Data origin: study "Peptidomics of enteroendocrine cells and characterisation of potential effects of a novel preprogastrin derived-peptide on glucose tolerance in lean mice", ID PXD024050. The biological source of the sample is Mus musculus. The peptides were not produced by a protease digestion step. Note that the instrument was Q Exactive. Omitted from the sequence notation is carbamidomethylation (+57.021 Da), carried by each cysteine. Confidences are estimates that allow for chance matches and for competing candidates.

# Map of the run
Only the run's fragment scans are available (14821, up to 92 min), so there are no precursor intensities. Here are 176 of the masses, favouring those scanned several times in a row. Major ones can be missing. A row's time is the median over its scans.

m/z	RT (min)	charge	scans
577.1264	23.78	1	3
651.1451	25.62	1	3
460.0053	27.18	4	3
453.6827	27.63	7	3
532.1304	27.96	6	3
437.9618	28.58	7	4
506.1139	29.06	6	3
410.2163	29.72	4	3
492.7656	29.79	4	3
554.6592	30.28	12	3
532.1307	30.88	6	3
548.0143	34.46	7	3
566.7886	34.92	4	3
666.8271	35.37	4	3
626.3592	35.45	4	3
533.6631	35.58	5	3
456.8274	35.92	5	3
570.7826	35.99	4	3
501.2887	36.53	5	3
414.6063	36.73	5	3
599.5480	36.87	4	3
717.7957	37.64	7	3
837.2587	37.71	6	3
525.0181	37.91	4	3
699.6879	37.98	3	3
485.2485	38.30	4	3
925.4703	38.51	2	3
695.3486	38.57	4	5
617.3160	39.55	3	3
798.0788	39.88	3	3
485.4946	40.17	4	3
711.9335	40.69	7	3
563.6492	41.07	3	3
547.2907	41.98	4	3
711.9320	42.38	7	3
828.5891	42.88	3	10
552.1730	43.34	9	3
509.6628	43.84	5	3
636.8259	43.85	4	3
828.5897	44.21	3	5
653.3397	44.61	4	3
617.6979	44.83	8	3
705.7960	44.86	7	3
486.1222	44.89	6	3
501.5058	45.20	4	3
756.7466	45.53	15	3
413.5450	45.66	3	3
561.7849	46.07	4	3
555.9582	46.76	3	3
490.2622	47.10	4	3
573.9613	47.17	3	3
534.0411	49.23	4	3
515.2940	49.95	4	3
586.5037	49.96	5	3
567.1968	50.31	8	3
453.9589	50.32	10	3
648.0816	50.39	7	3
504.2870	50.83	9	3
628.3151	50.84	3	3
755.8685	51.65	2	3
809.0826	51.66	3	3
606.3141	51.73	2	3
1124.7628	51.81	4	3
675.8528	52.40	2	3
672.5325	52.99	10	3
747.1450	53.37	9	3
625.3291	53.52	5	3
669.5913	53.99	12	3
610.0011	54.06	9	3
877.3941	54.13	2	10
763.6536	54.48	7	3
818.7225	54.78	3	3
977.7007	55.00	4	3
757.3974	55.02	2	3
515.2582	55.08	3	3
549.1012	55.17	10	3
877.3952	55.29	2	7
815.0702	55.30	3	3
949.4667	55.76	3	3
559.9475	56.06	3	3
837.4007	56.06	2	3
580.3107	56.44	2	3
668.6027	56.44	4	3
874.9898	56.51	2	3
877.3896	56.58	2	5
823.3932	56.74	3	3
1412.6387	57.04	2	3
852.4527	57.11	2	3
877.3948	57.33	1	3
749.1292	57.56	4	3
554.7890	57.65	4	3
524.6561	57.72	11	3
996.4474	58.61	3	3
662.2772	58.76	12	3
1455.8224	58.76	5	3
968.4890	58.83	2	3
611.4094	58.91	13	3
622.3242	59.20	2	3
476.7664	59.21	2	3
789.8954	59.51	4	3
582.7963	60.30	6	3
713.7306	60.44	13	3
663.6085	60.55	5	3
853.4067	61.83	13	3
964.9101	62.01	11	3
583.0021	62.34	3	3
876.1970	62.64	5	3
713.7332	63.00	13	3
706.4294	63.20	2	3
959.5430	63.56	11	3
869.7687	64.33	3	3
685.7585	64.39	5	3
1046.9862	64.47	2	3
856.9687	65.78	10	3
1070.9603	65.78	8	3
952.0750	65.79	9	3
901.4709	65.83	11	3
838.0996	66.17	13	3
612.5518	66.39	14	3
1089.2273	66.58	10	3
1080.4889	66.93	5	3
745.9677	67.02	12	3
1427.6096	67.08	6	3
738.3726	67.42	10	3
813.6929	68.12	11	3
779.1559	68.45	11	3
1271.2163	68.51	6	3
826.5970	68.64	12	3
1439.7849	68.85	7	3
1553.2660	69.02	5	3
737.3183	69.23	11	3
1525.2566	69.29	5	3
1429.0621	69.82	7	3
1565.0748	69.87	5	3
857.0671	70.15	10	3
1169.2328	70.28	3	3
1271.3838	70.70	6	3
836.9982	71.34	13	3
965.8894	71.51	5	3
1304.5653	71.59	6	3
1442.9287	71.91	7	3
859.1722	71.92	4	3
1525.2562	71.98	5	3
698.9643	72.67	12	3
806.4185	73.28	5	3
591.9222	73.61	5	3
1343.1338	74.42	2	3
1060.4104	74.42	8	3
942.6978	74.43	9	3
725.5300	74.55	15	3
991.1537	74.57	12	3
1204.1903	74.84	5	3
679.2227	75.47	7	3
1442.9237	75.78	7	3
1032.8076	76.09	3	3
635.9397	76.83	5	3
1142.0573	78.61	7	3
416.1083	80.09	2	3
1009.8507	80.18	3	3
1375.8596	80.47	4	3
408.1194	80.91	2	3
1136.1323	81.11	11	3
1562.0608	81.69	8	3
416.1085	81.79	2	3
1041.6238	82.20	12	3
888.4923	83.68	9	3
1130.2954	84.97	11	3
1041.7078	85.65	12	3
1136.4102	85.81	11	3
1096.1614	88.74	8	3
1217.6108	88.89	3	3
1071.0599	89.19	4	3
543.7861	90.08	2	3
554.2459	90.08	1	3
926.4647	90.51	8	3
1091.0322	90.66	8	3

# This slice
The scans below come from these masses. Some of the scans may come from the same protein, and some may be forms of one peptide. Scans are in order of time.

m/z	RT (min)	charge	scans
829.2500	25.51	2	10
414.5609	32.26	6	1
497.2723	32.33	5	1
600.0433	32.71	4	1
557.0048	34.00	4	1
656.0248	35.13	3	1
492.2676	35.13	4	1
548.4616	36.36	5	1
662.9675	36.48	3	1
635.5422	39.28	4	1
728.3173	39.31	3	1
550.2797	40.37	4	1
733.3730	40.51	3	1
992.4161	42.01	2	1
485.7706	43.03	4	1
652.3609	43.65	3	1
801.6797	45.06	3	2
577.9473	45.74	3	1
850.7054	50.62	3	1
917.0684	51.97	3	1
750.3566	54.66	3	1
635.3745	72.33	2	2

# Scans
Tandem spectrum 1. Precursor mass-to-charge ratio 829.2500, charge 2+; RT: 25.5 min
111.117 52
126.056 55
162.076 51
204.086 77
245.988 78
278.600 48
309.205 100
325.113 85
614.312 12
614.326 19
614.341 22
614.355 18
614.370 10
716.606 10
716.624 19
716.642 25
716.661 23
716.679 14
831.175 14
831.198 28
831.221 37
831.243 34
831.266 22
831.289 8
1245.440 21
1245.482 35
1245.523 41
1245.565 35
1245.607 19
Potential peptides: no confident match

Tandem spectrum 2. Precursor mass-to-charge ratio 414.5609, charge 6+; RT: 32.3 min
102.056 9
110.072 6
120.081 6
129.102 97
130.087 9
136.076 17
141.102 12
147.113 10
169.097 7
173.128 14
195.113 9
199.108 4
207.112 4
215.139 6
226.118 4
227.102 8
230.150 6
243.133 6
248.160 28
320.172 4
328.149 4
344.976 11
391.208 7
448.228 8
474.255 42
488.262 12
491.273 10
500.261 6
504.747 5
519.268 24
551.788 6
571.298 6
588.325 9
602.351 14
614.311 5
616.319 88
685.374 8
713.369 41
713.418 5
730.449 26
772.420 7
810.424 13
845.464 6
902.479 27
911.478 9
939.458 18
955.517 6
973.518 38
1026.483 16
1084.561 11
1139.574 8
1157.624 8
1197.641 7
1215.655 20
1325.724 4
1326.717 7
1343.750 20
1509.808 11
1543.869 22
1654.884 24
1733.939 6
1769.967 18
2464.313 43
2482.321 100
Potential peptides: {"PAYRQPPESLKLEAGDKKPETK": "99%"}
From: NADH dehydrogenase [ubiquinone] iron-sulfur protein 3, mitochondrial (Ndufs3, Q9DCT2)
Assignments: 2482.321 -> parent; 129.102 -> y1-18; 616.319 -> b5; 474.255 -> y4; 713.369 -> b6; 973.518 -> y9; 248.160 -> y2; 902.479 -> y8; 730.449 -> y6; 1654.884 -> y15-18; 519.268 -> int(AYRQ); 1543.869 -> y14; 1215.655 -> y11; 1343.750 -> y12; 939.458 -> b8; 1769.967 -> y16; 136.076 -> imm Y; 1026.483 -> b9; 602.351 -> y5; 810.424 -> b7; 141.102 -> a2; 488.262 -> b4; 1084.561 -> y10-18; 1509.808 -> b13; 147.113 -> y1; 130.087 -> y1-17; 102.056 -> imm E; 588.325 -> a5; 911.478 -> a8; 195.113 -> int(PP); 448.228 -> int(YRQ); 227.102 -> int(PE); 1139.574 -> b10; 1157.624 -> y20(2+); 685.374 -> a6; 169.097 -> b2; 1197.641 -> y11-18; 391.208 -> int(AYR); 1326.717 -> y12-17; 845.464 -> y7; 551.788 -> y10(2+); 243.133 -> int(LE); 955.517 -> y9-18; 215.139 -> int(LE-28); 230.150 -> y2-18; 504.747 -> b9-18(2+); 713.418 -> y6-17; 199.108 -> int(PE-28); 328.149 -> int(PET); 320.172 -> int(YR); 226.118 -> int(QP); 1325.724 -> y12-18

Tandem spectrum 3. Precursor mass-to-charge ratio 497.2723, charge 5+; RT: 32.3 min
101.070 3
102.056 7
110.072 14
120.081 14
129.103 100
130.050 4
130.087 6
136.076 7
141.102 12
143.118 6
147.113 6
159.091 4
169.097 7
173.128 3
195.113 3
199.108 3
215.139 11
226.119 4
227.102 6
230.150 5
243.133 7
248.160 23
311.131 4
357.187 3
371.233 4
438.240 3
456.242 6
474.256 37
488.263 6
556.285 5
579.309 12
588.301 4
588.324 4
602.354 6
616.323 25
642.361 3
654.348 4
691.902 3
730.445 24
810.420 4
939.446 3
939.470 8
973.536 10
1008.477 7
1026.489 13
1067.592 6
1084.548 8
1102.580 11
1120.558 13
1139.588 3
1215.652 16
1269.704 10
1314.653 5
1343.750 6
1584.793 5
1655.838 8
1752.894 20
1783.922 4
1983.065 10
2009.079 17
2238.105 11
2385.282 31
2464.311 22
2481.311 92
The same neutral mass as scan 2, in a different charge state and at about the same time. The peaks in common include scan 2's y1, y2, y4, y5, y6, y9, y11 and y12.
Potential peptides: {"PAYRQPPESLKLEAGDKKPETK": "99%"}
From: NADH dehydrogenase [ubiquinone] iron-sulfur protein 3, mitochondrial (Ndufs3, Q9DCT2)
Assignments: 129.103 -> y1-18; 474.256 -> y4; 2385.282 -> y21; 616.323 -> b5; 730.445 -> y6; 248.160 -> y2; 1752.894 -> b16; 2009.079 -> b18; 1215.652 -> y11; 1026.489 -> b9; 141.102 -> a2; 215.139 -> int(LE-28); 1102.580 -> y10; 973.536 -> y9; 1084.548 -> y10-18; 939.470 -> b8; 169.097 -> b2; 1008.477 -> b9-18; 102.056 -> imm E; 136.076 -> imm Y; 243.133 -> int(LE); 147.113 -> y1; 1343.750 -> y12; 602.354 -> y5; 1067.592 -> y19-17(2+); 227.102 -> int(PE); 130.087 -> y1-17; 456.242 -> y4-18; 488.263 -> b4; 230.150 -> y2-18; 588.324 -> a5; 226.119 -> int(QP); 810.420 -> b7; 357.187 -> b6(2+); 1139.588 -> b10; 101.070 -> imm Q; 199.108 -> int(PE-28); 195.113 -> int(PP)

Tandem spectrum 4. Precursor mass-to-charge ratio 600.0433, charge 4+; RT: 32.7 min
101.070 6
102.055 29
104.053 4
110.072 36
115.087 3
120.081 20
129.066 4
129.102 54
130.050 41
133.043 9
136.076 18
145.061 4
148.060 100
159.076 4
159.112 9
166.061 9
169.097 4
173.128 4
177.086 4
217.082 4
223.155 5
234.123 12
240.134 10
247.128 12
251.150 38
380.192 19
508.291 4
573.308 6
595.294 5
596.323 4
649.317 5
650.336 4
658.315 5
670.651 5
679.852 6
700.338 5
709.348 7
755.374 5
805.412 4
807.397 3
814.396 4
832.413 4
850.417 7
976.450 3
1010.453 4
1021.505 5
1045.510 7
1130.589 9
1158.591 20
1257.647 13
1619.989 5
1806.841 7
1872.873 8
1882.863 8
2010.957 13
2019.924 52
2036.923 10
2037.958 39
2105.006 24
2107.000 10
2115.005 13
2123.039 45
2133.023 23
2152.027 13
Potential peptides: {"LHEKTPVSEHVTKCCSGSLVE": "98%"}
From: Albumin (Alb, P07724)
Assignments: 148.060 -> y1; 2019.924 -> b18-18; 130.050 -> y1-18; 2037.958 -> b18; 251.150 -> b2; 110.072 -> imm H; 102.055 -> imm E; 2133.023 -> b19-18; 1158.591 -> b10; 380.192 -> b3; 1257.647 -> b11; 247.128 -> y2; 133.043 -> imm C(cam); 1130.589 -> a10; 1872.873 -> y17-17; 1806.841 -> b15; 679.852 -> b12(2+); 223.155 -> a2; 508.291 -> b4; 145.061 -> int(SG); 217.082 -> int(SE); 1010.453 -> b18-18(2+)

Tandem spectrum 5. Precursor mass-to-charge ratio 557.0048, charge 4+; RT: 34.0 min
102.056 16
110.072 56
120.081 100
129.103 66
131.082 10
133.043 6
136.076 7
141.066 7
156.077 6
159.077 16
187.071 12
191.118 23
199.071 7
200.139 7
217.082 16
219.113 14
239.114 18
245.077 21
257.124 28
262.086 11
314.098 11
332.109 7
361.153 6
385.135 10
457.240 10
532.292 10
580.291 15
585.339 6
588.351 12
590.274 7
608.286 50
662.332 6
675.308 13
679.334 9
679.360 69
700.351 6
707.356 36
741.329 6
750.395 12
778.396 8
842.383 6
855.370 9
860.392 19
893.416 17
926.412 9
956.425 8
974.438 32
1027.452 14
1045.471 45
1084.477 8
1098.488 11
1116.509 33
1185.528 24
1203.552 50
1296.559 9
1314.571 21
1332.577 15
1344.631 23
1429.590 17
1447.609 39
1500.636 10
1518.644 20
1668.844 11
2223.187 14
Potential peptides: {"FAKTCVADESAANCDKSLHT": "99%"}
From: Albumin (Alb, P07724)
Assignments: 120.081 -> imm F; 679.360 -> a6; 110.072 -> imm H; 1203.552 -> y11; 608.286 -> b5; 1045.471 -> y9; 1447.609 -> y13; 707.356 -> b6; 1116.509 -> y10; 974.438 -> y8; 257.124 -> y2; 1185.528 -> y11-18; 191.118 -> a2; 1314.571 -> y12-18; 245.077 -> int(DE); 1518.644 -> y14; 860.392 -> y7; 239.114 -> y2-18; 1429.590 -> y13-18; 893.416 -> b8; 217.082 -> int(ES); 102.056 -> y1-18; 159.077 -> int(SA); 1332.577 -> y12; 580.291 -> a5; 1027.452 -> y9-18; 219.113 -> b2; 187.071 -> int(AD); 750.395 -> a7; 1098.488 -> y10-18; 314.098 -> int(DES-18); 262.086 -> int(TC); 131.082 -> int(SA-28); 1500.636 -> y14-18; 457.240 -> y4; 956.425 -> y8-18; 778.396 -> b7; 200.139 -> int(AK); 141.066 -> int(SA-18); 332.109 -> int(DES); 590.274 -> b5-18; 199.071 -> int(ES-18); 842.383 -> y7-18; 585.339 -> y5; 133.043 -> imm C(cam); 361.153 -> int(TCV)

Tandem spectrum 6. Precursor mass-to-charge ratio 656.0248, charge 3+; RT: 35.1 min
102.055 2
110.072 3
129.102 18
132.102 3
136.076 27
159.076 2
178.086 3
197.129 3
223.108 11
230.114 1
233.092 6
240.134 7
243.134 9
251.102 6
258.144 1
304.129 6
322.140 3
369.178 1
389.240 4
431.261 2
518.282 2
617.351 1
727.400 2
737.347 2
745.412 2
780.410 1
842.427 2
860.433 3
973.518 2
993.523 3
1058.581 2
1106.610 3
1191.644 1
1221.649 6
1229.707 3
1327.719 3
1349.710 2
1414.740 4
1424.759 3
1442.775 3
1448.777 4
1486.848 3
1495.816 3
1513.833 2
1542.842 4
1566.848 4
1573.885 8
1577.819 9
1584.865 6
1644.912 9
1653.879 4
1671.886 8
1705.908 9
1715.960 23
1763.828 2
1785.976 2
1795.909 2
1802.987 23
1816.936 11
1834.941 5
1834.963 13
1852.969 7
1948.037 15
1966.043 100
Potential peptides: {"YSAASKEKKLDQVEKEL": "90%"}
From: ATP synthase peripheral stalk subunit OSCP, mitochondrial (Atp5po, Q9DB20)
Assignments: 1966.043 -> parent; 136.076 -> imm Y; 1715.960 -> y15; 1802.987 -> y16; 1834.963 -> b16; 1816.936 -> b16-18; 223.108 -> a2; 1705.908 -> b15; 1577.819 -> b14; 1644.912 -> y14; 243.134 -> y2-18; 1573.885 -> y13; 240.134 -> int(KE-18); 304.129 -> b3-18; 233.092 -> b2-18; 1221.649 -> b11; 251.102 -> b2; 1448.777 -> b13; 389.240 -> y3; 1229.707 -> y10; 132.102 -> y1; 1486.848 -> y12; 1106.610 -> b10; 860.433 -> y7; 322.140 -> b3; 993.523 -> b9; 102.055 -> imm E; 518.282 -> y4; 973.518 -> y8; 1349.710 -> b12; 842.427 -> y7-18; 1785.976 -> y16-17; 727.400 -> y6-18; 159.076 -> int(SA); 745.412 -> y6; 737.347 -> b7; 617.351 -> y5; 258.144 -> int(KE); 369.178 -> b7(2+); 780.410 -> b14-18(2+); 230.114 -> int(SAA)

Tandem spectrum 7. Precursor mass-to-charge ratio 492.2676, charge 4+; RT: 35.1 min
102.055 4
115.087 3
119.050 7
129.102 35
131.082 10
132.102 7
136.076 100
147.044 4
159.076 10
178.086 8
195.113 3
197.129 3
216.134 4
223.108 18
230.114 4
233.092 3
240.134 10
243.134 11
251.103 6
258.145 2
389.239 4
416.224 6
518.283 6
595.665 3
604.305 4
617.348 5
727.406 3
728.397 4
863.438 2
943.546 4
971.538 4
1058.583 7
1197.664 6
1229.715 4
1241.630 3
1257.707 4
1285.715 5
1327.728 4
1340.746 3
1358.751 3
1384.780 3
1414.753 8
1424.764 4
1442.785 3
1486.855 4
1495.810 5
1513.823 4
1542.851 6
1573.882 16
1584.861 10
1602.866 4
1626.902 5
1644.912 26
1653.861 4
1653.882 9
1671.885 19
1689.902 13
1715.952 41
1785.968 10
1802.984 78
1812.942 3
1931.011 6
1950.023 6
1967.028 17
Same neutral mass as scan 6, at another charge and at about the same time. Shared peaks include scan 6's y4, y5, y10, y12, y13, y14, y15 and y16.
Potential peptides: {"YSAASKEKKLDQVEKEL": "99%"}
From: ATP synthase peripheral stalk subunit OSCP, mitochondrial (Atp5po, Q9DB20)
Assignments: 136.076 -> imm Y; 1802.984 -> y16; 1715.952 -> y15; 1644.912 -> y14; 223.108 -> a2; 1573.882 -> y13; 243.134 -> y2-18; 240.134 -> int(KE-18); 131.082 -> int(SA-28); 159.076 -> int(SA); 1785.968 -> y16-17; 132.102 -> y1; 251.103 -> b2; 518.283 -> y4; 617.348 -> y5; 1626.902 -> y14-18; 102.055 -> imm E; 1486.855 -> y12; 389.239 -> y3; 216.134 -> int(SK); 230.114 -> int(SAA); 1229.715 -> y10; 1358.751 -> y11; 233.092 -> b2-18; 1340.746 -> y11-18; 258.145 -> int(KE)

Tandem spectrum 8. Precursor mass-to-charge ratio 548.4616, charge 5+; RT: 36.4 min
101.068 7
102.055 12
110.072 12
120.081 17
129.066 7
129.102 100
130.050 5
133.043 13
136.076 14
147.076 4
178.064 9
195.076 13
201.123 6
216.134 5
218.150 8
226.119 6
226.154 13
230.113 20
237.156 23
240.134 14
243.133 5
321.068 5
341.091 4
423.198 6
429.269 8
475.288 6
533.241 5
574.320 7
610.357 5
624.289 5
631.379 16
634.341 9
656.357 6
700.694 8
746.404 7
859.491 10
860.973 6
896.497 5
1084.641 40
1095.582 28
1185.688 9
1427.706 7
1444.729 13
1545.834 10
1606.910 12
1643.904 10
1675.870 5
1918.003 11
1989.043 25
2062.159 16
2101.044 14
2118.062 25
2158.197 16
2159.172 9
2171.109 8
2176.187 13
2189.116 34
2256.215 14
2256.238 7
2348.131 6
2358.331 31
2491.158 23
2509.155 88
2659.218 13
Potential peptides: {"TQCCAEADKESCLTPKLDGVKEKA": "99%"}
From: Albumin (Alb, P07724)
Assignments: 2509.155 -> y22; 1084.641 -> y10; 2189.116 -> y20; 2118.062 -> y19; 1989.043 -> y18; 2491.158 -> y22-18; 230.113 -> b2; 631.379 -> y6; 2101.044 -> y19-17; 133.043 -> imm C(cam); 102.055 -> imm E; 1918.003 -> y17; 1545.834 -> y14; 859.491 -> y8; 1185.688 -> y11; 2171.109 -> y20-18; 218.150 -> y2; 746.404 -> y7; 201.123 -> y2-17; 475.288 -> y4; 610.357 -> int(PKLDGV)

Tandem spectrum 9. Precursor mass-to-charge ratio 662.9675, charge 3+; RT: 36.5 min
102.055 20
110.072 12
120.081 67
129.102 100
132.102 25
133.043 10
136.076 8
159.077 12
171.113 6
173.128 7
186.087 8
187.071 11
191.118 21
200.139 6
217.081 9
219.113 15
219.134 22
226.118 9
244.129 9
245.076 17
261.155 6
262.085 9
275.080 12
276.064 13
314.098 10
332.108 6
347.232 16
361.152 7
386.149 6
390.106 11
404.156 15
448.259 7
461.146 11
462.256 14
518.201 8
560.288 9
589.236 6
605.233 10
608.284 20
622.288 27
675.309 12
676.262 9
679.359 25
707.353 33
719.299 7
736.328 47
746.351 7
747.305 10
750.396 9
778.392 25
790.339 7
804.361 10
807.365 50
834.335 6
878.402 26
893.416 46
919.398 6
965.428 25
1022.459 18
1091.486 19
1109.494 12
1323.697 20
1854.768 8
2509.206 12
Compared with scan 5, the neutral mass is about 238.11 Da lighter. Recurring here: scan 5's b2, b5, b6, b7 and b8. Shifted by that mass: that scan's y4 to 219.134 (y2 here), y5 to 347.232 (y3 here), y7 to 622.288 (y5 here), y8 to 736.328 (y6 here), y9 to 807.365 (y7 here).
Potential peptides: {"FAKTCVADESAANCDKSL": "99%"}
From: Albumin (Alb, P07724)
Assignments: 120.081 -> imm F; 807.365 -> y7; 736.328 -> y6; 893.416 -> b8; 707.353 -> b6; 622.288 -> y5; 878.402 -> y8; 679.359 -> a6; 132.102 -> y1; 778.392 -> b7; 965.428 -> y9; 219.134 -> y2; 191.118 -> a2; 102.055 -> imm E; 608.284 -> b5; 1091.486 -> b10-18; 1022.459 -> b9; 245.076 -> int(DE); 347.232 -> y3; 219.113 -> b2; 462.256 -> y4; 276.064 -> int(CD); 159.077 -> int(SA); 275.080 -> int(NC); 1109.494 -> b10; 390.106 -> int(NCD); 187.071 -> int(AD); 461.146 -> int(ANCD); 133.043 -> imm C(cam); 314.098 -> int(DES-18); 217.081 -> int(ES); 750.396 -> a7; 262.085 -> int(TC); 244.129 -> int(DK); 518.201 -> int(NCDK); 186.087 -> int(AN); 719.299 -> y6-17; 790.339 -> y7-17; 448.259 -> b4; 361.152 -> int(TCV); 200.139 -> int(AK); 332.108 -> int(DES); 171.113 -> int(VA); 919.398 -> b17-18(2+)

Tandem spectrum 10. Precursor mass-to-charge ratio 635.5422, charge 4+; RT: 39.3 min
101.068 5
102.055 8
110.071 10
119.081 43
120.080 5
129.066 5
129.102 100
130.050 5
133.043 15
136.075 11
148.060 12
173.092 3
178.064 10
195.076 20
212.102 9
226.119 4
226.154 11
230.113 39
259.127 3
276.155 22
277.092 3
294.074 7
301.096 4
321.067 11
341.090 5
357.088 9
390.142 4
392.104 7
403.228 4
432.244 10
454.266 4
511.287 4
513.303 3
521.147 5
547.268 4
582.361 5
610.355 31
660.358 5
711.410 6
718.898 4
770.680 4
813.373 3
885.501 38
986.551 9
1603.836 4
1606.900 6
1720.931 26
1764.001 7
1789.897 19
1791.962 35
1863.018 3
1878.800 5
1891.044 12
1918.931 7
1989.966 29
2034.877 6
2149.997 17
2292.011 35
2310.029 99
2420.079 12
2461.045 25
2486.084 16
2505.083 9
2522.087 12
Against scan 8, the neutral mass is about 199.13 Da lighter. The peaks in common include that scan's b2. Moved by the same mass: that scan's y4 to 276.155 (y2 here), y6 to 432.244 (y4 here), y7 to 547.268 (y5 here), y8 to 660.358 (y6 here), y10 to 885.501 (y8 here).
Potential peptides: {"TQCCAEADKESCLTPKLDGVKE": "99%"}
From: Albumin (Alb, P07724)
Assignments: 2310.029 -> y20; 230.113 -> b2; 885.501 -> y8; 2292.011 -> y20-18; 610.355 -> int(PKLDGV); 1989.966 -> y18; 276.155 -> y2; 1789.897 -> y16; 2149.997 -> y19; 133.043 -> imm C(cam); 148.060 -> y1; 2420.079 -> y21-18; 226.154 -> int(PK); 321.067 -> int(CC); 432.244 -> y4; 986.551 -> y9; 212.102 -> b2-18; 102.055 -> imm E; 392.104 -> int(CCA); 1918.931 -> y17; 660.358 -> y6; 130.050 -> y1-18; 521.147 -> int(CCAE); 511.287 -> int(PKLDG); 390.142 -> b3; 1603.836 -> y14; 770.680 -> y20(3+); 547.268 -> y5; 454.266 -> int(PKLD); 259.127 -> y2-17; 813.373 -> y21(3+)

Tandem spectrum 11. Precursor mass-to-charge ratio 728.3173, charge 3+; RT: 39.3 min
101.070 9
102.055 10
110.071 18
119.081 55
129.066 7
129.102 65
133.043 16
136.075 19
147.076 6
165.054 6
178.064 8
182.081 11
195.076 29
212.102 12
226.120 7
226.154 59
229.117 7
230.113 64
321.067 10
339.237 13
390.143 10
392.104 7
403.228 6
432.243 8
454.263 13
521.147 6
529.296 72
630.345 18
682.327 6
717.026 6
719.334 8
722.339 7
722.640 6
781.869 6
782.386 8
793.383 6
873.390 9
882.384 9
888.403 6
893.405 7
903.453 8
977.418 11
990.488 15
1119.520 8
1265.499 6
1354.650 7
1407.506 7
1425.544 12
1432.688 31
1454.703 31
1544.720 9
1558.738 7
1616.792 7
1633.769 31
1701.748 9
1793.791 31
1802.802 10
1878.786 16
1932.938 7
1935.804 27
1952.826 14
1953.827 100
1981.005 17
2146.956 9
Relative to scan 10, this peptide measures about 356.21 Da lighter. The peaks in common include that scan's b2 and b3. Shifted by that mass: scan 10's y8 to 529.296 (y5 here), y9 to 630.345 (y6 here), y18 to 1633.769 (y15 here), y19 to 1793.791 (y16 here), y20 to 1953.827 (y17 here).
Potential peptides: {"TQCCAEADKESCLTPKLDG": "99%"}
From: Albumin (Alb, P07724)
Assignments: 1953.827 -> y17; 529.296 -> y5; 230.113 -> b2; 226.154 -> int(PK); 1793.791 -> y16; 1633.769 -> y15; 1935.804 -> y17-18; 630.345 -> y6; 133.043 -> imm C(cam); 990.488 -> y9; 454.263 -> int(PKLD); 339.237 -> int(PKL); 212.102 -> b2-18; 977.418 -> y17(2+); 390.143 -> b3; 102.055 -> imm E; 321.067 -> int(CC); 1544.720 -> y14-18; 101.070 -> imm Q; 432.243 -> y4; 903.453 -> y8; 392.104 -> int(CCA); 229.117 -> int(LD); 722.640 -> parent-17(3+); 781.869 -> y14(2+); 888.403 -> y16-18(2+); 521.147 -> int(CCAE)

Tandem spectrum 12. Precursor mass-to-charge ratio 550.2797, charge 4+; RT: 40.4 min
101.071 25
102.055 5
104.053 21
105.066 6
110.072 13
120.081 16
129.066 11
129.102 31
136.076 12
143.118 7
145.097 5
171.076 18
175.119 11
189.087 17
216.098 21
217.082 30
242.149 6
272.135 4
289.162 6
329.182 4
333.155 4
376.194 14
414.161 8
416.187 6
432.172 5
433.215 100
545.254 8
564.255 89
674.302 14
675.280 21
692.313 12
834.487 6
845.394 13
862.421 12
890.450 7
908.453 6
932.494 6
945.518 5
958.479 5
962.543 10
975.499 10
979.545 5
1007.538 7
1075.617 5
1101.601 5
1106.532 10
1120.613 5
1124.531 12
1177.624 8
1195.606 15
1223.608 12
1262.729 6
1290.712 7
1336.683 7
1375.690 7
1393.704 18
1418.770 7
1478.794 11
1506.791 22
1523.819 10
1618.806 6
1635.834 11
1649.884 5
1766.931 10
Potential peptides: {"TDSQLQEGKHVIGLQMGSNR": "99%"}
From: Transgelin (Tagln, P37804)
Assignments: 433.215 -> y4; 564.255 -> y5; 217.082 -> b2; 101.071 -> imm Q; 1506.791 -> b14; 104.053 -> imm M; 216.098 -> int(SQ); 1393.704 -> b13; 189.087 -> a2; 1195.606 -> a11; 376.194 -> y3; 674.302 -> y6-18; 110.072 -> imm H; 845.394 -> y8-17; 692.313 -> y6; 1223.608 -> b11; 1124.531 -> b10; 862.421 -> y8; 1635.834 -> y15-18; 1478.794 -> a14; 175.119 -> y1; 1766.931 -> y16; 975.499 -> y9; 545.254 -> b5; 414.161 -> b4-18; 1375.690 -> b13-18; 1336.683 -> b12; 416.187 -> y4-17; 289.162 -> y2; 242.149 -> int(QL); 958.479 -> y9-17; 432.172 -> b4; 102.055 -> imm E; 272.135 -> y2-17; 329.182 -> int(SQL)

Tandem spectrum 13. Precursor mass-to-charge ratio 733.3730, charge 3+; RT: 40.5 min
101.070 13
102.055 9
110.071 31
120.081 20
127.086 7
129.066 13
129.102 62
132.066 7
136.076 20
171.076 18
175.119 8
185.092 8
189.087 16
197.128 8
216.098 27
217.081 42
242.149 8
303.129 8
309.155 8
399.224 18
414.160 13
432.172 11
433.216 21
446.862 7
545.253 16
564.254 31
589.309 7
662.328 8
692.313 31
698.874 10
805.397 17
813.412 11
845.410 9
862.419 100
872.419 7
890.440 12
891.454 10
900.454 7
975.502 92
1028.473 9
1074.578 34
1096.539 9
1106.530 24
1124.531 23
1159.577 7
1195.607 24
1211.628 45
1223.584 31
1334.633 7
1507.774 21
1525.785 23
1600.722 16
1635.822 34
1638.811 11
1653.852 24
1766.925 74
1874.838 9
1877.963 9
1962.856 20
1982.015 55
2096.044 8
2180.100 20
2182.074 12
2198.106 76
The same neutral mass as scan 12, at another charge and at about the same time. The peaks in common include that scan's b10, y1, y4, y5, y6, y8, y9 and y16.
Potential peptides: {"TDSQLQEGKHVIGLQMGSNR": "99%"}
From: Transgelin (Tagln, P37804)
Assignments: 862.419 -> y8; 975.502 -> y9; 2198.106 -> parent; 1766.925 -> y16; 1982.015 -> y18; 1211.628 -> y11; 217.081 -> b2; 1635.822 -> y15-18; 1074.578 -> y10; 110.071 -> imm H; 564.254 -> y5; 692.313 -> y6; 216.098 -> int(SQ); 1653.852 -> y15; 1525.785 -> y14; 1124.531 -> b10; 1507.774 -> y14-18; 433.216 -> y4; 805.397 -> y7; 545.253 -> b5; 189.087 -> a2; 101.070 -> imm Q; 414.160 -> b4-18; 432.172 -> b4; 698.874 -> y13(2+); 1096.539 -> a10; 1877.963 -> y17-17; 102.055 -> imm E; 242.149 -> int(QL); 175.119 -> y1

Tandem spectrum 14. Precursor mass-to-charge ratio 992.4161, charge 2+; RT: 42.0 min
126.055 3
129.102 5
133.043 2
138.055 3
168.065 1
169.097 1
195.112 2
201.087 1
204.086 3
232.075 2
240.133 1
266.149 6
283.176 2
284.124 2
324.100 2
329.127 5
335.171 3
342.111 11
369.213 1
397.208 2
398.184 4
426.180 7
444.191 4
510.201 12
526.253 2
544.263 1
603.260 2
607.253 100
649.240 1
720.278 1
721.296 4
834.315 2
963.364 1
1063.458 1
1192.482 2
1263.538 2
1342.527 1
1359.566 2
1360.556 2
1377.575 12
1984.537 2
Potential peptides: {"EATLEKCCAEANPPACY": "99%"}
From: Albumin (Alb, P07724)
Assignments: 607.253 -> y5; 1377.575 -> b12; 510.201 -> y4; 342.111 -> y2; 426.180 -> int(PPAC); 266.149 -> int(PPA); 329.127 -> int(PAC); 721.296 -> y6; 1360.556 -> b12-17; 195.112 -> int(PP); 324.100 -> y2-18; 232.075 -> int(CA); 397.208 -> b4-18; 284.124 -> b3-18; 133.043 -> imm C(cam); 1263.538 -> b11; 1359.566 -> b12-18; 526.253 -> b5-18; 169.097 -> int(PA); 201.087 -> b2; 1063.458 -> b9; 544.263 -> b5

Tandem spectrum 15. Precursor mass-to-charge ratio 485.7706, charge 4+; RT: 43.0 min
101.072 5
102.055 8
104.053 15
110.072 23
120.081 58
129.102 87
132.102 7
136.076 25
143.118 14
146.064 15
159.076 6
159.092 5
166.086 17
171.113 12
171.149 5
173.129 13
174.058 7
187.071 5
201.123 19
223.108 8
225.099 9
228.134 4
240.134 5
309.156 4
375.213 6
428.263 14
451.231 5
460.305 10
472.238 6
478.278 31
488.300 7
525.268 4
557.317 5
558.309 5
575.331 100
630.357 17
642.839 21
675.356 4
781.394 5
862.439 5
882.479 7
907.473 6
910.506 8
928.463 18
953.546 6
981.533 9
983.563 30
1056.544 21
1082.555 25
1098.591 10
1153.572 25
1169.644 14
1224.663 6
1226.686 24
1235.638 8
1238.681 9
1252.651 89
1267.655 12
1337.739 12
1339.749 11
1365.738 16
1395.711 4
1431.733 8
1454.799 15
Potential peptides: {"VAGFGRKGHAVGDIPGVRF": "99%"}
From: Small ribosomal subunit protein uS12 (Rps23, P62267)
Assignments: 575.331 -> y5; 1252.651 -> b13; 120.081 -> imm F; 478.278 -> y4; 110.072 -> imm H; 166.086 -> y1; 1365.738 -> b14; 143.118 -> a2; 1337.739 -> a14; 171.113 -> b2; 981.533 -> b10; 1235.638 -> b13-17; 910.506 -> b9; 953.546 -> a10; 1224.663 -> a13; 558.309 -> y5-17; 228.134 -> b3

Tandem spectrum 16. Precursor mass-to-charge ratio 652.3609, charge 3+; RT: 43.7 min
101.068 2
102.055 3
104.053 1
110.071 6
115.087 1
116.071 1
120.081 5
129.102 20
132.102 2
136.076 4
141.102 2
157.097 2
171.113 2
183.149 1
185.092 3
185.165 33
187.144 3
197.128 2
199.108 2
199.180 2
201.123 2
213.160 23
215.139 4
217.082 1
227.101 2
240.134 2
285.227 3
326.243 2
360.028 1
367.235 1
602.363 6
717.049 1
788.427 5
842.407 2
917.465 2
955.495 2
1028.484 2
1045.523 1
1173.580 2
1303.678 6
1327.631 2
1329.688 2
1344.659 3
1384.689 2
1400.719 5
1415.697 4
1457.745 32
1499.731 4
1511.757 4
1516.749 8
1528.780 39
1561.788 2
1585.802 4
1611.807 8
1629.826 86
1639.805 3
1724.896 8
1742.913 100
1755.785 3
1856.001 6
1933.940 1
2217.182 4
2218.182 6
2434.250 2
Potential peptides: {"VIITAGARQQEGESRLNL": "99%"}
From: L-lactate dehydrogenase A chain (Ldha, P06151)
Assignments: 1742.913 -> y16; 1629.826 -> y15; 1528.780 -> y14; 185.165 -> a2; 1457.745 -> y13; 213.160 -> b2; 1611.807 -> y15-18; 1724.896 -> y16-18; 1856.001 -> y17; 602.363 -> y5; 788.427 -> y7; 1400.719 -> y12; 215.139 -> int(IT); 1511.757 -> y14-17; 187.144 -> int(IT-28); 102.055 -> imm E; 1329.688 -> y11; 132.102 -> y1; 326.243 -> b3; 197.128 -> int(IT-18); 917.465 -> y8; 1173.580 -> y10; 1045.523 -> y9; 217.082 -> int(ES)

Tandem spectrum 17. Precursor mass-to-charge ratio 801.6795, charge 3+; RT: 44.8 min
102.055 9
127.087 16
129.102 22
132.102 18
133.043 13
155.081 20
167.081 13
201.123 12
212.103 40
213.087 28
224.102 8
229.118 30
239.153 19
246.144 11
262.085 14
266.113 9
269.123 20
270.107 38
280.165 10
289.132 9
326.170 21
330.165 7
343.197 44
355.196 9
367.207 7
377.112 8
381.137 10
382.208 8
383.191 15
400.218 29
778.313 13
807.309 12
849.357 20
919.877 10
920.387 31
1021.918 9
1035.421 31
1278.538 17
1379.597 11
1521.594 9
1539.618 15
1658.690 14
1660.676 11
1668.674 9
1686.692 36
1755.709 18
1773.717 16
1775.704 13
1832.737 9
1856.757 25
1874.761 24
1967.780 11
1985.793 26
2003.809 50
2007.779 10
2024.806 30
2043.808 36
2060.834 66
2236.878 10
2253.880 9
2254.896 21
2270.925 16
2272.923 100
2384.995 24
Potential peptides: {"LDTCCKAADKDTCFSTEGPNL": "99%"}
From: Albumin (Alb, P07724)
Assignments: 2272.923 -> y20-17; 2060.834 -> b18; 2003.809 -> b17; 343.197 -> y3; 212.103 -> int(PN); 1686.692 -> b14; 2043.808 -> b18-17; 920.387 -> b8; 1035.421 -> b9; 229.118 -> b2; 400.218 -> y4; 1985.793 -> b17-18; 1856.757 -> b16-18; 1874.761 -> b16; 326.170 -> y3-17; 2254.896 -> b20-17; 849.357 -> b7; 269.123 -> int(GPN); 155.081 -> int(GP); 1755.709 -> b15-18; 132.102 -> y1; 1278.538 -> b11; 127.087 -> int(GP-28); 1773.717 -> b15; 383.191 -> y4-17; 1539.618 -> b13; 1658.690 -> a14; 262.085 -> int(TC); 778.313 -> b6; 133.043 -> imm C(cam); 201.123 -> a2; 246.144 -> y2; 1379.597 -> b12; 1021.918 -> b18-18(2+); 1668.674 -> b14-18; 102.055 -> imm E; 289.132 -> int(CK); 1521.594 -> b13-18; 377.112 -> int(DTC); 382.208 -> y4-18; 330.165 -> b3

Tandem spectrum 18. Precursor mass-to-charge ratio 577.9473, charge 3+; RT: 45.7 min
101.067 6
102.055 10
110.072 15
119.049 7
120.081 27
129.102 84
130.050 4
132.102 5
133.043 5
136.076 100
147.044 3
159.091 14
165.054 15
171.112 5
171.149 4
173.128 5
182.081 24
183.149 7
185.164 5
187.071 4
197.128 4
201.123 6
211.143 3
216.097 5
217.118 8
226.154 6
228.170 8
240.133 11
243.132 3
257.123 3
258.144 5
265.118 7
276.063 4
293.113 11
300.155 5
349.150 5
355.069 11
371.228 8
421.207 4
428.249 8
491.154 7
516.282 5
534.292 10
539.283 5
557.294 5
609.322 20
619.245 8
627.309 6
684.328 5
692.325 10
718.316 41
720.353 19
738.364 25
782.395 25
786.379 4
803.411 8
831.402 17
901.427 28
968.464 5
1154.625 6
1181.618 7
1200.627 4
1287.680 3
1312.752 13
Potential peptides: {"VKTNCDLYEKLGEY": "90%"}
From: Albumin (Alb, P07724)
Assignments: 136.076 -> imm Y; 718.316 -> b6; 901.427 -> y7; 738.364 -> y6; 182.081 -> y1; 609.322 -> y5; 720.353 -> y6-18; 831.402 -> b7; 293.113 -> y2-18; 534.292 -> int(LYEK); 102.055 -> imm E; 428.249 -> int(EKLG); 228.170 -> b2; 371.228 -> int(EKL); 491.154 -> int(TNCD); 133.043 -> imm C(cam); 300.155 -> int(LGE); 421.207 -> int(YEK); 211.143 -> b2-17

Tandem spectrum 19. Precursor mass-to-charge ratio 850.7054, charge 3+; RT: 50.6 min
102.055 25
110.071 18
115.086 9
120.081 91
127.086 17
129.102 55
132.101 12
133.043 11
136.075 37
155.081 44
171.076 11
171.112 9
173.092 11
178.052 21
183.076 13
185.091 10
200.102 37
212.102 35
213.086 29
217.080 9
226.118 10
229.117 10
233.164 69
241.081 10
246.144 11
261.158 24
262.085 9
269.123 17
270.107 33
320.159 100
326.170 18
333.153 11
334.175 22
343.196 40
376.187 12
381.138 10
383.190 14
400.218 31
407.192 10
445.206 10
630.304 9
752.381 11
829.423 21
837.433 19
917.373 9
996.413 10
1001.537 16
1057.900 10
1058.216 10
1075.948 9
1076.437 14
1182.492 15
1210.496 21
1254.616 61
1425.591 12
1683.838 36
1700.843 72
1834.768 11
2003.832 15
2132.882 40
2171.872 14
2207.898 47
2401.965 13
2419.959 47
Compared with scan 17, this peptide measures about 147.08 Da heavier. Shared peaks include scan 17's y1, y2, y3 and y4. Shifted by that mass: scan 17's b2 to 376.187 (b3 here), b7 to 996.413 (b8 here), b9 to 1182.492 (b10 here), b11 to 1425.591 (b12 here), b18 to 2207.898 (b19 here).
Potential peptides: {"FLDTCCKAADKDTCFSTEGPNL": "99%"}
From: Albumin (Alb, P07724)
Assignments: 120.081 -> imm F; 233.164 -> a2; 2207.898 -> b19; 343.196 -> y3; 2132.882 -> b18-18; 400.218 -> y4; 102.055 -> imm E; 261.158 -> b2; 326.170 -> y3-17; 269.123 -> int(GPN); 1182.492 -> b10; 2003.832 -> b17-18; 383.190 -> y4-17; 2401.965 -> b21-17; 132.101 -> y1; 1425.591 -> b12; 376.187 -> b3; 246.144 -> y2; 133.043 -> imm C(cam); 229.117 -> y2-17; 996.413 -> b8; 917.373 -> b15(2+); 630.304 -> y6; 1075.948 -> b18(2+)

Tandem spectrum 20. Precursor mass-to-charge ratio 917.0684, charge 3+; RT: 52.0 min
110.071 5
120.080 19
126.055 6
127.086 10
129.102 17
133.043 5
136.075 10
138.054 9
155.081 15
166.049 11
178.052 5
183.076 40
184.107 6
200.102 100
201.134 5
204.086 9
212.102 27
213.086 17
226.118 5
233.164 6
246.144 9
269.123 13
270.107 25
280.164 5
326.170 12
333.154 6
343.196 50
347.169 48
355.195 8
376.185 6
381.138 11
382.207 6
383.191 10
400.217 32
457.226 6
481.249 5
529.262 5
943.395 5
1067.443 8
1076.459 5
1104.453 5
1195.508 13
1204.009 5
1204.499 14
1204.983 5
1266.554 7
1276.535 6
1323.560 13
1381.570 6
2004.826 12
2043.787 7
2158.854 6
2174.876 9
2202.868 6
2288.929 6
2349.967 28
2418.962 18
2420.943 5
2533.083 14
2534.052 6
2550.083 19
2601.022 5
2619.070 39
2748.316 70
Relative to scan 19, this peptide measures about 199.09 Da heavier. Recurring here: that scan's y2, y3 and y4. Moved by the same mass: scan 19's b8 to 1195.508 (b10 here), b10 to 1381.570 (b12 here).
Potential peptides: {"AQFLDTCCKAADKDTCFSTEGPNL": "90%"}
From: Albumin (Alb, P07724)
Assignments: 200.102 -> b2; 343.196 -> y3; 347.169 -> b3; 183.076 -> b2-17; 400.217 -> y4; 2349.967 -> b20; 212.102 -> int(PN); 120.080 -> imm F; 2550.083 -> y22; 155.081 -> int(GP); 269.123 -> int(GPN); 1195.508 -> b10; 326.170 -> y3-17; 127.086 -> int(GP-28); 383.191 -> y4-17; 246.144 -> y2; 1266.554 -> b11; 376.185 -> int(FLD); 1381.570 -> b12; 184.107 -> int(PN-28); 382.207 -> y4-18; 943.395 -> b16(2+); 133.043 -> imm C(cam); 529.262 -> y5

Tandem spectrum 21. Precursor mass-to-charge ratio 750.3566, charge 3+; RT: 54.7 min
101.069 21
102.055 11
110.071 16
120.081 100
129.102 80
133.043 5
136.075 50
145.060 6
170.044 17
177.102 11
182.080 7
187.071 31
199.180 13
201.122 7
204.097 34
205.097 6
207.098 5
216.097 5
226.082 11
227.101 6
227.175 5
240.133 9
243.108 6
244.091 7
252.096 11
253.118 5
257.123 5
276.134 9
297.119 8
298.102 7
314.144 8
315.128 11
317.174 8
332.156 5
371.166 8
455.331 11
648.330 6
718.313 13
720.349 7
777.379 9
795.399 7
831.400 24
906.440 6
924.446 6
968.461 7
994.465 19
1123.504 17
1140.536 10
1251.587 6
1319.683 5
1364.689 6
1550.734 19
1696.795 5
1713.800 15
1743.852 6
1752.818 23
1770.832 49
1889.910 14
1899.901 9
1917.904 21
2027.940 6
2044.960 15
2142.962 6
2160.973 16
Potential peptides: {"VKTNCDLYEKLGEYGFQNA": "95%"}
From: Albumin (Alb, P07724)
Assignments: 120.081 -> imm F; 136.075 -> imm Y; 1770.832 -> b15; 204.097 -> y2; 187.071 -> y2-17; 831.400 -> b7; 1752.818 -> b15-18; 1917.904 -> b16; 994.465 -> b8; 1550.734 -> b13; 1123.504 -> b9; 1713.800 -> b14; 1889.910 -> a16; 718.313 -> b6; 102.055 -> imm E; 315.128 -> y3-17; 177.102 -> int(GF-28); 1899.901 -> b16-18; 276.134 -> int(FQ); 314.144 -> y3-18; 2027.940 -> b17-18; 1364.689 -> b11; 205.097 -> int(GF); 2142.962 -> b18-17; 1251.587 -> b10; 243.108 -> int(QN); 133.043 -> imm C(cam); 1696.795 -> b14-17; 216.097 -> int(TN); 332.156 -> y3

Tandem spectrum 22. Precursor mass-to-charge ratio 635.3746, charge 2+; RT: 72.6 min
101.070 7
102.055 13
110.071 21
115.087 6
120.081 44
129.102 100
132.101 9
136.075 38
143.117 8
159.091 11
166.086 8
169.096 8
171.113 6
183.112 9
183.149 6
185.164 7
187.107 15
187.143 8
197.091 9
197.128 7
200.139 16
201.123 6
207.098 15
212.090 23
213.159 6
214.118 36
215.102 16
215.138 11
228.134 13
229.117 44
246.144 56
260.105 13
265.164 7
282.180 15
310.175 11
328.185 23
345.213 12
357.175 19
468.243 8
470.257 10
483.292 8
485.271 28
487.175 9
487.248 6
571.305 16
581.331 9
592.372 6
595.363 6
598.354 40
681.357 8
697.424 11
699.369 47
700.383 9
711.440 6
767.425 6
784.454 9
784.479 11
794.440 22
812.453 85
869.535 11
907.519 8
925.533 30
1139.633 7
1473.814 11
Potential peptides: {"[Acetyl]-ATLKDQLIVNL": "99%"}
From: L-lactate dehydrogenase A chain (Ldha, P06151)
Assignments: 812.453 -> b7; 246.144 -> y2; 699.369 -> b6; 229.117 -> y2-17; 925.533 -> b8; 485.271 -> int(LKDQ); 328.185 -> b3; 794.440 -> b7-18; 357.175 -> int(DQL); 571.305 -> b5; 215.102 -> b2; 187.107 -> a2; 228.134 -> y2-18; 345.213 -> y3; 310.175 -> b3-18; 470.257 -> int(DQLI); 197.091 -> b2-18; 132.101 -> y1; 784.454 -> a7; 681.357 -> b6-18; 907.519 -> b8-18; 101.070 -> imm Q

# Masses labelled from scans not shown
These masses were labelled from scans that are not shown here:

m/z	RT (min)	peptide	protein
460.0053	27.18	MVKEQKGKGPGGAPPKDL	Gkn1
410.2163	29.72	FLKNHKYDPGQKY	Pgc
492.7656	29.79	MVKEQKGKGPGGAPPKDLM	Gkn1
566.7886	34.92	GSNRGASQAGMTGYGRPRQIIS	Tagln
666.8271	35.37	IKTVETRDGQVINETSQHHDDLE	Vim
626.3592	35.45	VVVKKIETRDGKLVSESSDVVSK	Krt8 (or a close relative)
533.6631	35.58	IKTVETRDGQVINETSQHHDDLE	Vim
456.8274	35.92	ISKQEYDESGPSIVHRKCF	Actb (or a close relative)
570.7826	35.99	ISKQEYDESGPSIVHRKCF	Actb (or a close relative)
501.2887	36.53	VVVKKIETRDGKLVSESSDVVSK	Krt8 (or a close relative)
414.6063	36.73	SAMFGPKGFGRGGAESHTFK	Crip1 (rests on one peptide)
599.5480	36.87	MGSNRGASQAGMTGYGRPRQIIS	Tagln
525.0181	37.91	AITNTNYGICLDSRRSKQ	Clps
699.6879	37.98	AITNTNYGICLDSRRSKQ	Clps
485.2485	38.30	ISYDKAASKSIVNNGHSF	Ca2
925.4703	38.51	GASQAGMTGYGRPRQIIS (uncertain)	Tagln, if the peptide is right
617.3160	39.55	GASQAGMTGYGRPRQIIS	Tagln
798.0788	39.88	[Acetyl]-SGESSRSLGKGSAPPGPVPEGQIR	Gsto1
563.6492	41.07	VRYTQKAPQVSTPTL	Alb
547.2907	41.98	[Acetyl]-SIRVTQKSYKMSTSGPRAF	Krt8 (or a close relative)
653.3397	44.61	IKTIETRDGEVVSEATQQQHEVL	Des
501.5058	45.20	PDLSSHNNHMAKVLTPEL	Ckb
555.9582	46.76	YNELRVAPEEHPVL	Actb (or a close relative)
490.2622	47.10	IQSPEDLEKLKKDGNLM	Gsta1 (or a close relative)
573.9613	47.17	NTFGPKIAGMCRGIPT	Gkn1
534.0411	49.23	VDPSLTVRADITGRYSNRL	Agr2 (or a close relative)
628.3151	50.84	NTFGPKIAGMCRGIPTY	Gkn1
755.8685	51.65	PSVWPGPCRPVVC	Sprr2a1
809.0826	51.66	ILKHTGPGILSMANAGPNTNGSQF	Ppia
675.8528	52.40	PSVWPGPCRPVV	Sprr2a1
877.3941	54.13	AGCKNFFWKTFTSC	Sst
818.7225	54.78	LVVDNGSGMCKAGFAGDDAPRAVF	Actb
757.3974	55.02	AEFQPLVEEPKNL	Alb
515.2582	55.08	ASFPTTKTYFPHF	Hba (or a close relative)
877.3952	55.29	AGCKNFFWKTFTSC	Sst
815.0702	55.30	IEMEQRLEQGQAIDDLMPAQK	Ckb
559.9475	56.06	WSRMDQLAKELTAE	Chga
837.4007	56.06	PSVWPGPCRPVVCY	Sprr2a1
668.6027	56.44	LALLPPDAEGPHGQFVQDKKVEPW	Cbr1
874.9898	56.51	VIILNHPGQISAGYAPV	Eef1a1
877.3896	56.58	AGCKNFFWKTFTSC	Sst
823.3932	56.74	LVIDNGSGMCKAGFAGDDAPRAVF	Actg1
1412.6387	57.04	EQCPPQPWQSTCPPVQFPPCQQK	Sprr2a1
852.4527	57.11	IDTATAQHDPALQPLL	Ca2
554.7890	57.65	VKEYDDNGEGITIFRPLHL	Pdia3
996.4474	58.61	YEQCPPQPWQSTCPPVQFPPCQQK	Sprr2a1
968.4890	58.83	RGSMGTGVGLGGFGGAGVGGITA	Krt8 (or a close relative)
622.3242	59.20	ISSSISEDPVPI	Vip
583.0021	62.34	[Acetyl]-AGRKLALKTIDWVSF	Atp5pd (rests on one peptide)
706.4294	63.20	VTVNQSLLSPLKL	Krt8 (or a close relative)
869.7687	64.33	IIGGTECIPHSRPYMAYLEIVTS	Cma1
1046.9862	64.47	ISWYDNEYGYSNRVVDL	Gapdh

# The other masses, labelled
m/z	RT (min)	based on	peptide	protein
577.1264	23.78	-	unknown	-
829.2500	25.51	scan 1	unknown	-
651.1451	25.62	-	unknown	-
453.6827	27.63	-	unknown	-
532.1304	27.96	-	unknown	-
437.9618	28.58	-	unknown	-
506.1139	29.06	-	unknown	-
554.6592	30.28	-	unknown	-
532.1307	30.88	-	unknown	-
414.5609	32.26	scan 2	PAYRQPPESLKLEAGDKKPETK	Ndufs3
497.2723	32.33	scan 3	PAYRQPPESLKLEAGDKKPETK	Ndufs3
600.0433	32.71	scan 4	LHEKTPVSEHVTKCCSGSLVE	Alb
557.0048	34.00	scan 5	FAKTCVADESAANCDKSLHT	Alb
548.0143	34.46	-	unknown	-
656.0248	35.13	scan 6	YSAASKEKKLDQVEKEL	Atp5po
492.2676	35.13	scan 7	YSAASKEKKLDQVEKEL	Atp5po
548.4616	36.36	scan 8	TQCCAEADKESCLTPKLDGVKEKA	Alb
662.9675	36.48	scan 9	FAKTCVADESAANCDKSL	Alb
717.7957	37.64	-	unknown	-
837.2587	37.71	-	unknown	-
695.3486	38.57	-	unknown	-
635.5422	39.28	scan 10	TQCCAEADKESCLTPKLDGVKE	Alb
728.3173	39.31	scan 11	TQCCAEADKESCLTPKLDG	Alb
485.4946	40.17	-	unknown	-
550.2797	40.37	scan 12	TDSQLQEGKHVIGLQMGSNR	Tagln
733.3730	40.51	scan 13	TDSQLQEGKHVIGLQMGSNR	Tagln
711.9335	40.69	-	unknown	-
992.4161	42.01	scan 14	EATLEKCCAEANPPACY	Alb
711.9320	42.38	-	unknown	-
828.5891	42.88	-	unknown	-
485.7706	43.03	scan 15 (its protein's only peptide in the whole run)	VAGFGRKGHAVGDIPGVRF	Rps23 (rests on one peptide)
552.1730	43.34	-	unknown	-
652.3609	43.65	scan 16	VIITAGARQQEGESRLNL	Ldha
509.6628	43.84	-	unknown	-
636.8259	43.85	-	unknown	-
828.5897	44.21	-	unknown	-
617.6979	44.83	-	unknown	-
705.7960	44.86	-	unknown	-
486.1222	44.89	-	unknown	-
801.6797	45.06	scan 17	LDTCCKAADKDTCFSTEGPNL	Alb
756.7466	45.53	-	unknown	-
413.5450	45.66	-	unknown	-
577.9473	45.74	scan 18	VKTNCDLYEKLGEY	Alb
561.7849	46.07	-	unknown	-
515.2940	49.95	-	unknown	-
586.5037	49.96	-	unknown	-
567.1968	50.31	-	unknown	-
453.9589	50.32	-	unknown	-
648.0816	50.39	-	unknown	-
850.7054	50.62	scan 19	FLDTCCKAADKDTCFSTEGPNL	Alb
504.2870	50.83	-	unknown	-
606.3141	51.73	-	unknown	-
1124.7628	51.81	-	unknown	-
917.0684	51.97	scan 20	AQFLDTCCKAADKDTCFSTEGPNL	Alb
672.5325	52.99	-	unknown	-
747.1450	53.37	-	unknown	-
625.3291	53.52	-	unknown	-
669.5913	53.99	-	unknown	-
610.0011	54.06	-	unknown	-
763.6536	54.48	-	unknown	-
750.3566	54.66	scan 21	VKTNCDLYEKLGEYGFQNA	Alb
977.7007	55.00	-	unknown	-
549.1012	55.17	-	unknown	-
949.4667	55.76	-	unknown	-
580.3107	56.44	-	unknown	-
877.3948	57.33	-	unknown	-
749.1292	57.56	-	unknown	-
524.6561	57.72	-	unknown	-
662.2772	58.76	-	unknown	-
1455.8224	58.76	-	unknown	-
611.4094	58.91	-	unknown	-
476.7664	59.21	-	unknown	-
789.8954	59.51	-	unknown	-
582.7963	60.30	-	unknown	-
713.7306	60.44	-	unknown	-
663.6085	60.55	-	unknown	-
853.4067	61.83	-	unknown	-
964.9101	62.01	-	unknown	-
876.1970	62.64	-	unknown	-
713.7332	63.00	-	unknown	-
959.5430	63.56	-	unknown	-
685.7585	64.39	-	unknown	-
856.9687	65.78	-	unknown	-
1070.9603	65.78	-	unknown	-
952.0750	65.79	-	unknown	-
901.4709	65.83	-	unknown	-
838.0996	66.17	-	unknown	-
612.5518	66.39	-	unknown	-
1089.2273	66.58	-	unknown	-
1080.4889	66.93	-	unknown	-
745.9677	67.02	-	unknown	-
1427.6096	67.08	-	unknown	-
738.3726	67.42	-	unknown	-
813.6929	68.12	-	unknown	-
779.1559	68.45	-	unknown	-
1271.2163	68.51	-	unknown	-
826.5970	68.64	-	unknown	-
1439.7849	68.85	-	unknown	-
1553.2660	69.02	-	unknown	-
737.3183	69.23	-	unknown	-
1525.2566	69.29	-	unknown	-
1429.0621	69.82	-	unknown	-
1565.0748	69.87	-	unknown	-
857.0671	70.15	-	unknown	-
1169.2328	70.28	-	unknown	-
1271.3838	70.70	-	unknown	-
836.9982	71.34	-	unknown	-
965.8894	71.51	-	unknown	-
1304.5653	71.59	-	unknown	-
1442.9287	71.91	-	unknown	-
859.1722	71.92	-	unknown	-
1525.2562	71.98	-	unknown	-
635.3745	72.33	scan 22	[Acetyl]-ATLKDQLIVNL	Ldha
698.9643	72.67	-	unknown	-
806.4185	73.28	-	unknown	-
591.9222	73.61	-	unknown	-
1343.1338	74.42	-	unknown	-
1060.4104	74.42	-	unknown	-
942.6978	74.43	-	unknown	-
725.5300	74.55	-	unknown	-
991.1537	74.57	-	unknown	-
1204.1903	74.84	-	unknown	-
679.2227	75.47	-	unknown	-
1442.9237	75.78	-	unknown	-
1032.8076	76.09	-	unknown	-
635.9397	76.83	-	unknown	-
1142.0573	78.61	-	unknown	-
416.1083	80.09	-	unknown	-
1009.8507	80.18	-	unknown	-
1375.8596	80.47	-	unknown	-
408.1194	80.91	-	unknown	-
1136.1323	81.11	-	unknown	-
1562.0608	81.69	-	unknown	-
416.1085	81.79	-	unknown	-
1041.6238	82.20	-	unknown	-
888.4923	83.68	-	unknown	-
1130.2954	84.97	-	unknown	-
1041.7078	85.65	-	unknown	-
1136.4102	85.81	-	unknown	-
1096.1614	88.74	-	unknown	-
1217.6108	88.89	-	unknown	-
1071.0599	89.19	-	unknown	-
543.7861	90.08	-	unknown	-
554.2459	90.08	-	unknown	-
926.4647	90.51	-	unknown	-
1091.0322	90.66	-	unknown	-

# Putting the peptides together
- Scans 4, 5, 8, 9, 10, 11, 14, 17, 18, 19, 20 and 21: 12 peptides of Albumin (Alb, P07724). These scans cover residues 73-92, 190-213, 378-394, 412-430, 487-507 and 576-599 of its 608 residues.
- Scans 16 and 22: 2 peptides of L-lactate dehydrogenase A chain (Ldha, P06151). These scans cover residues 2-12 and 92-109 of its 332 residues.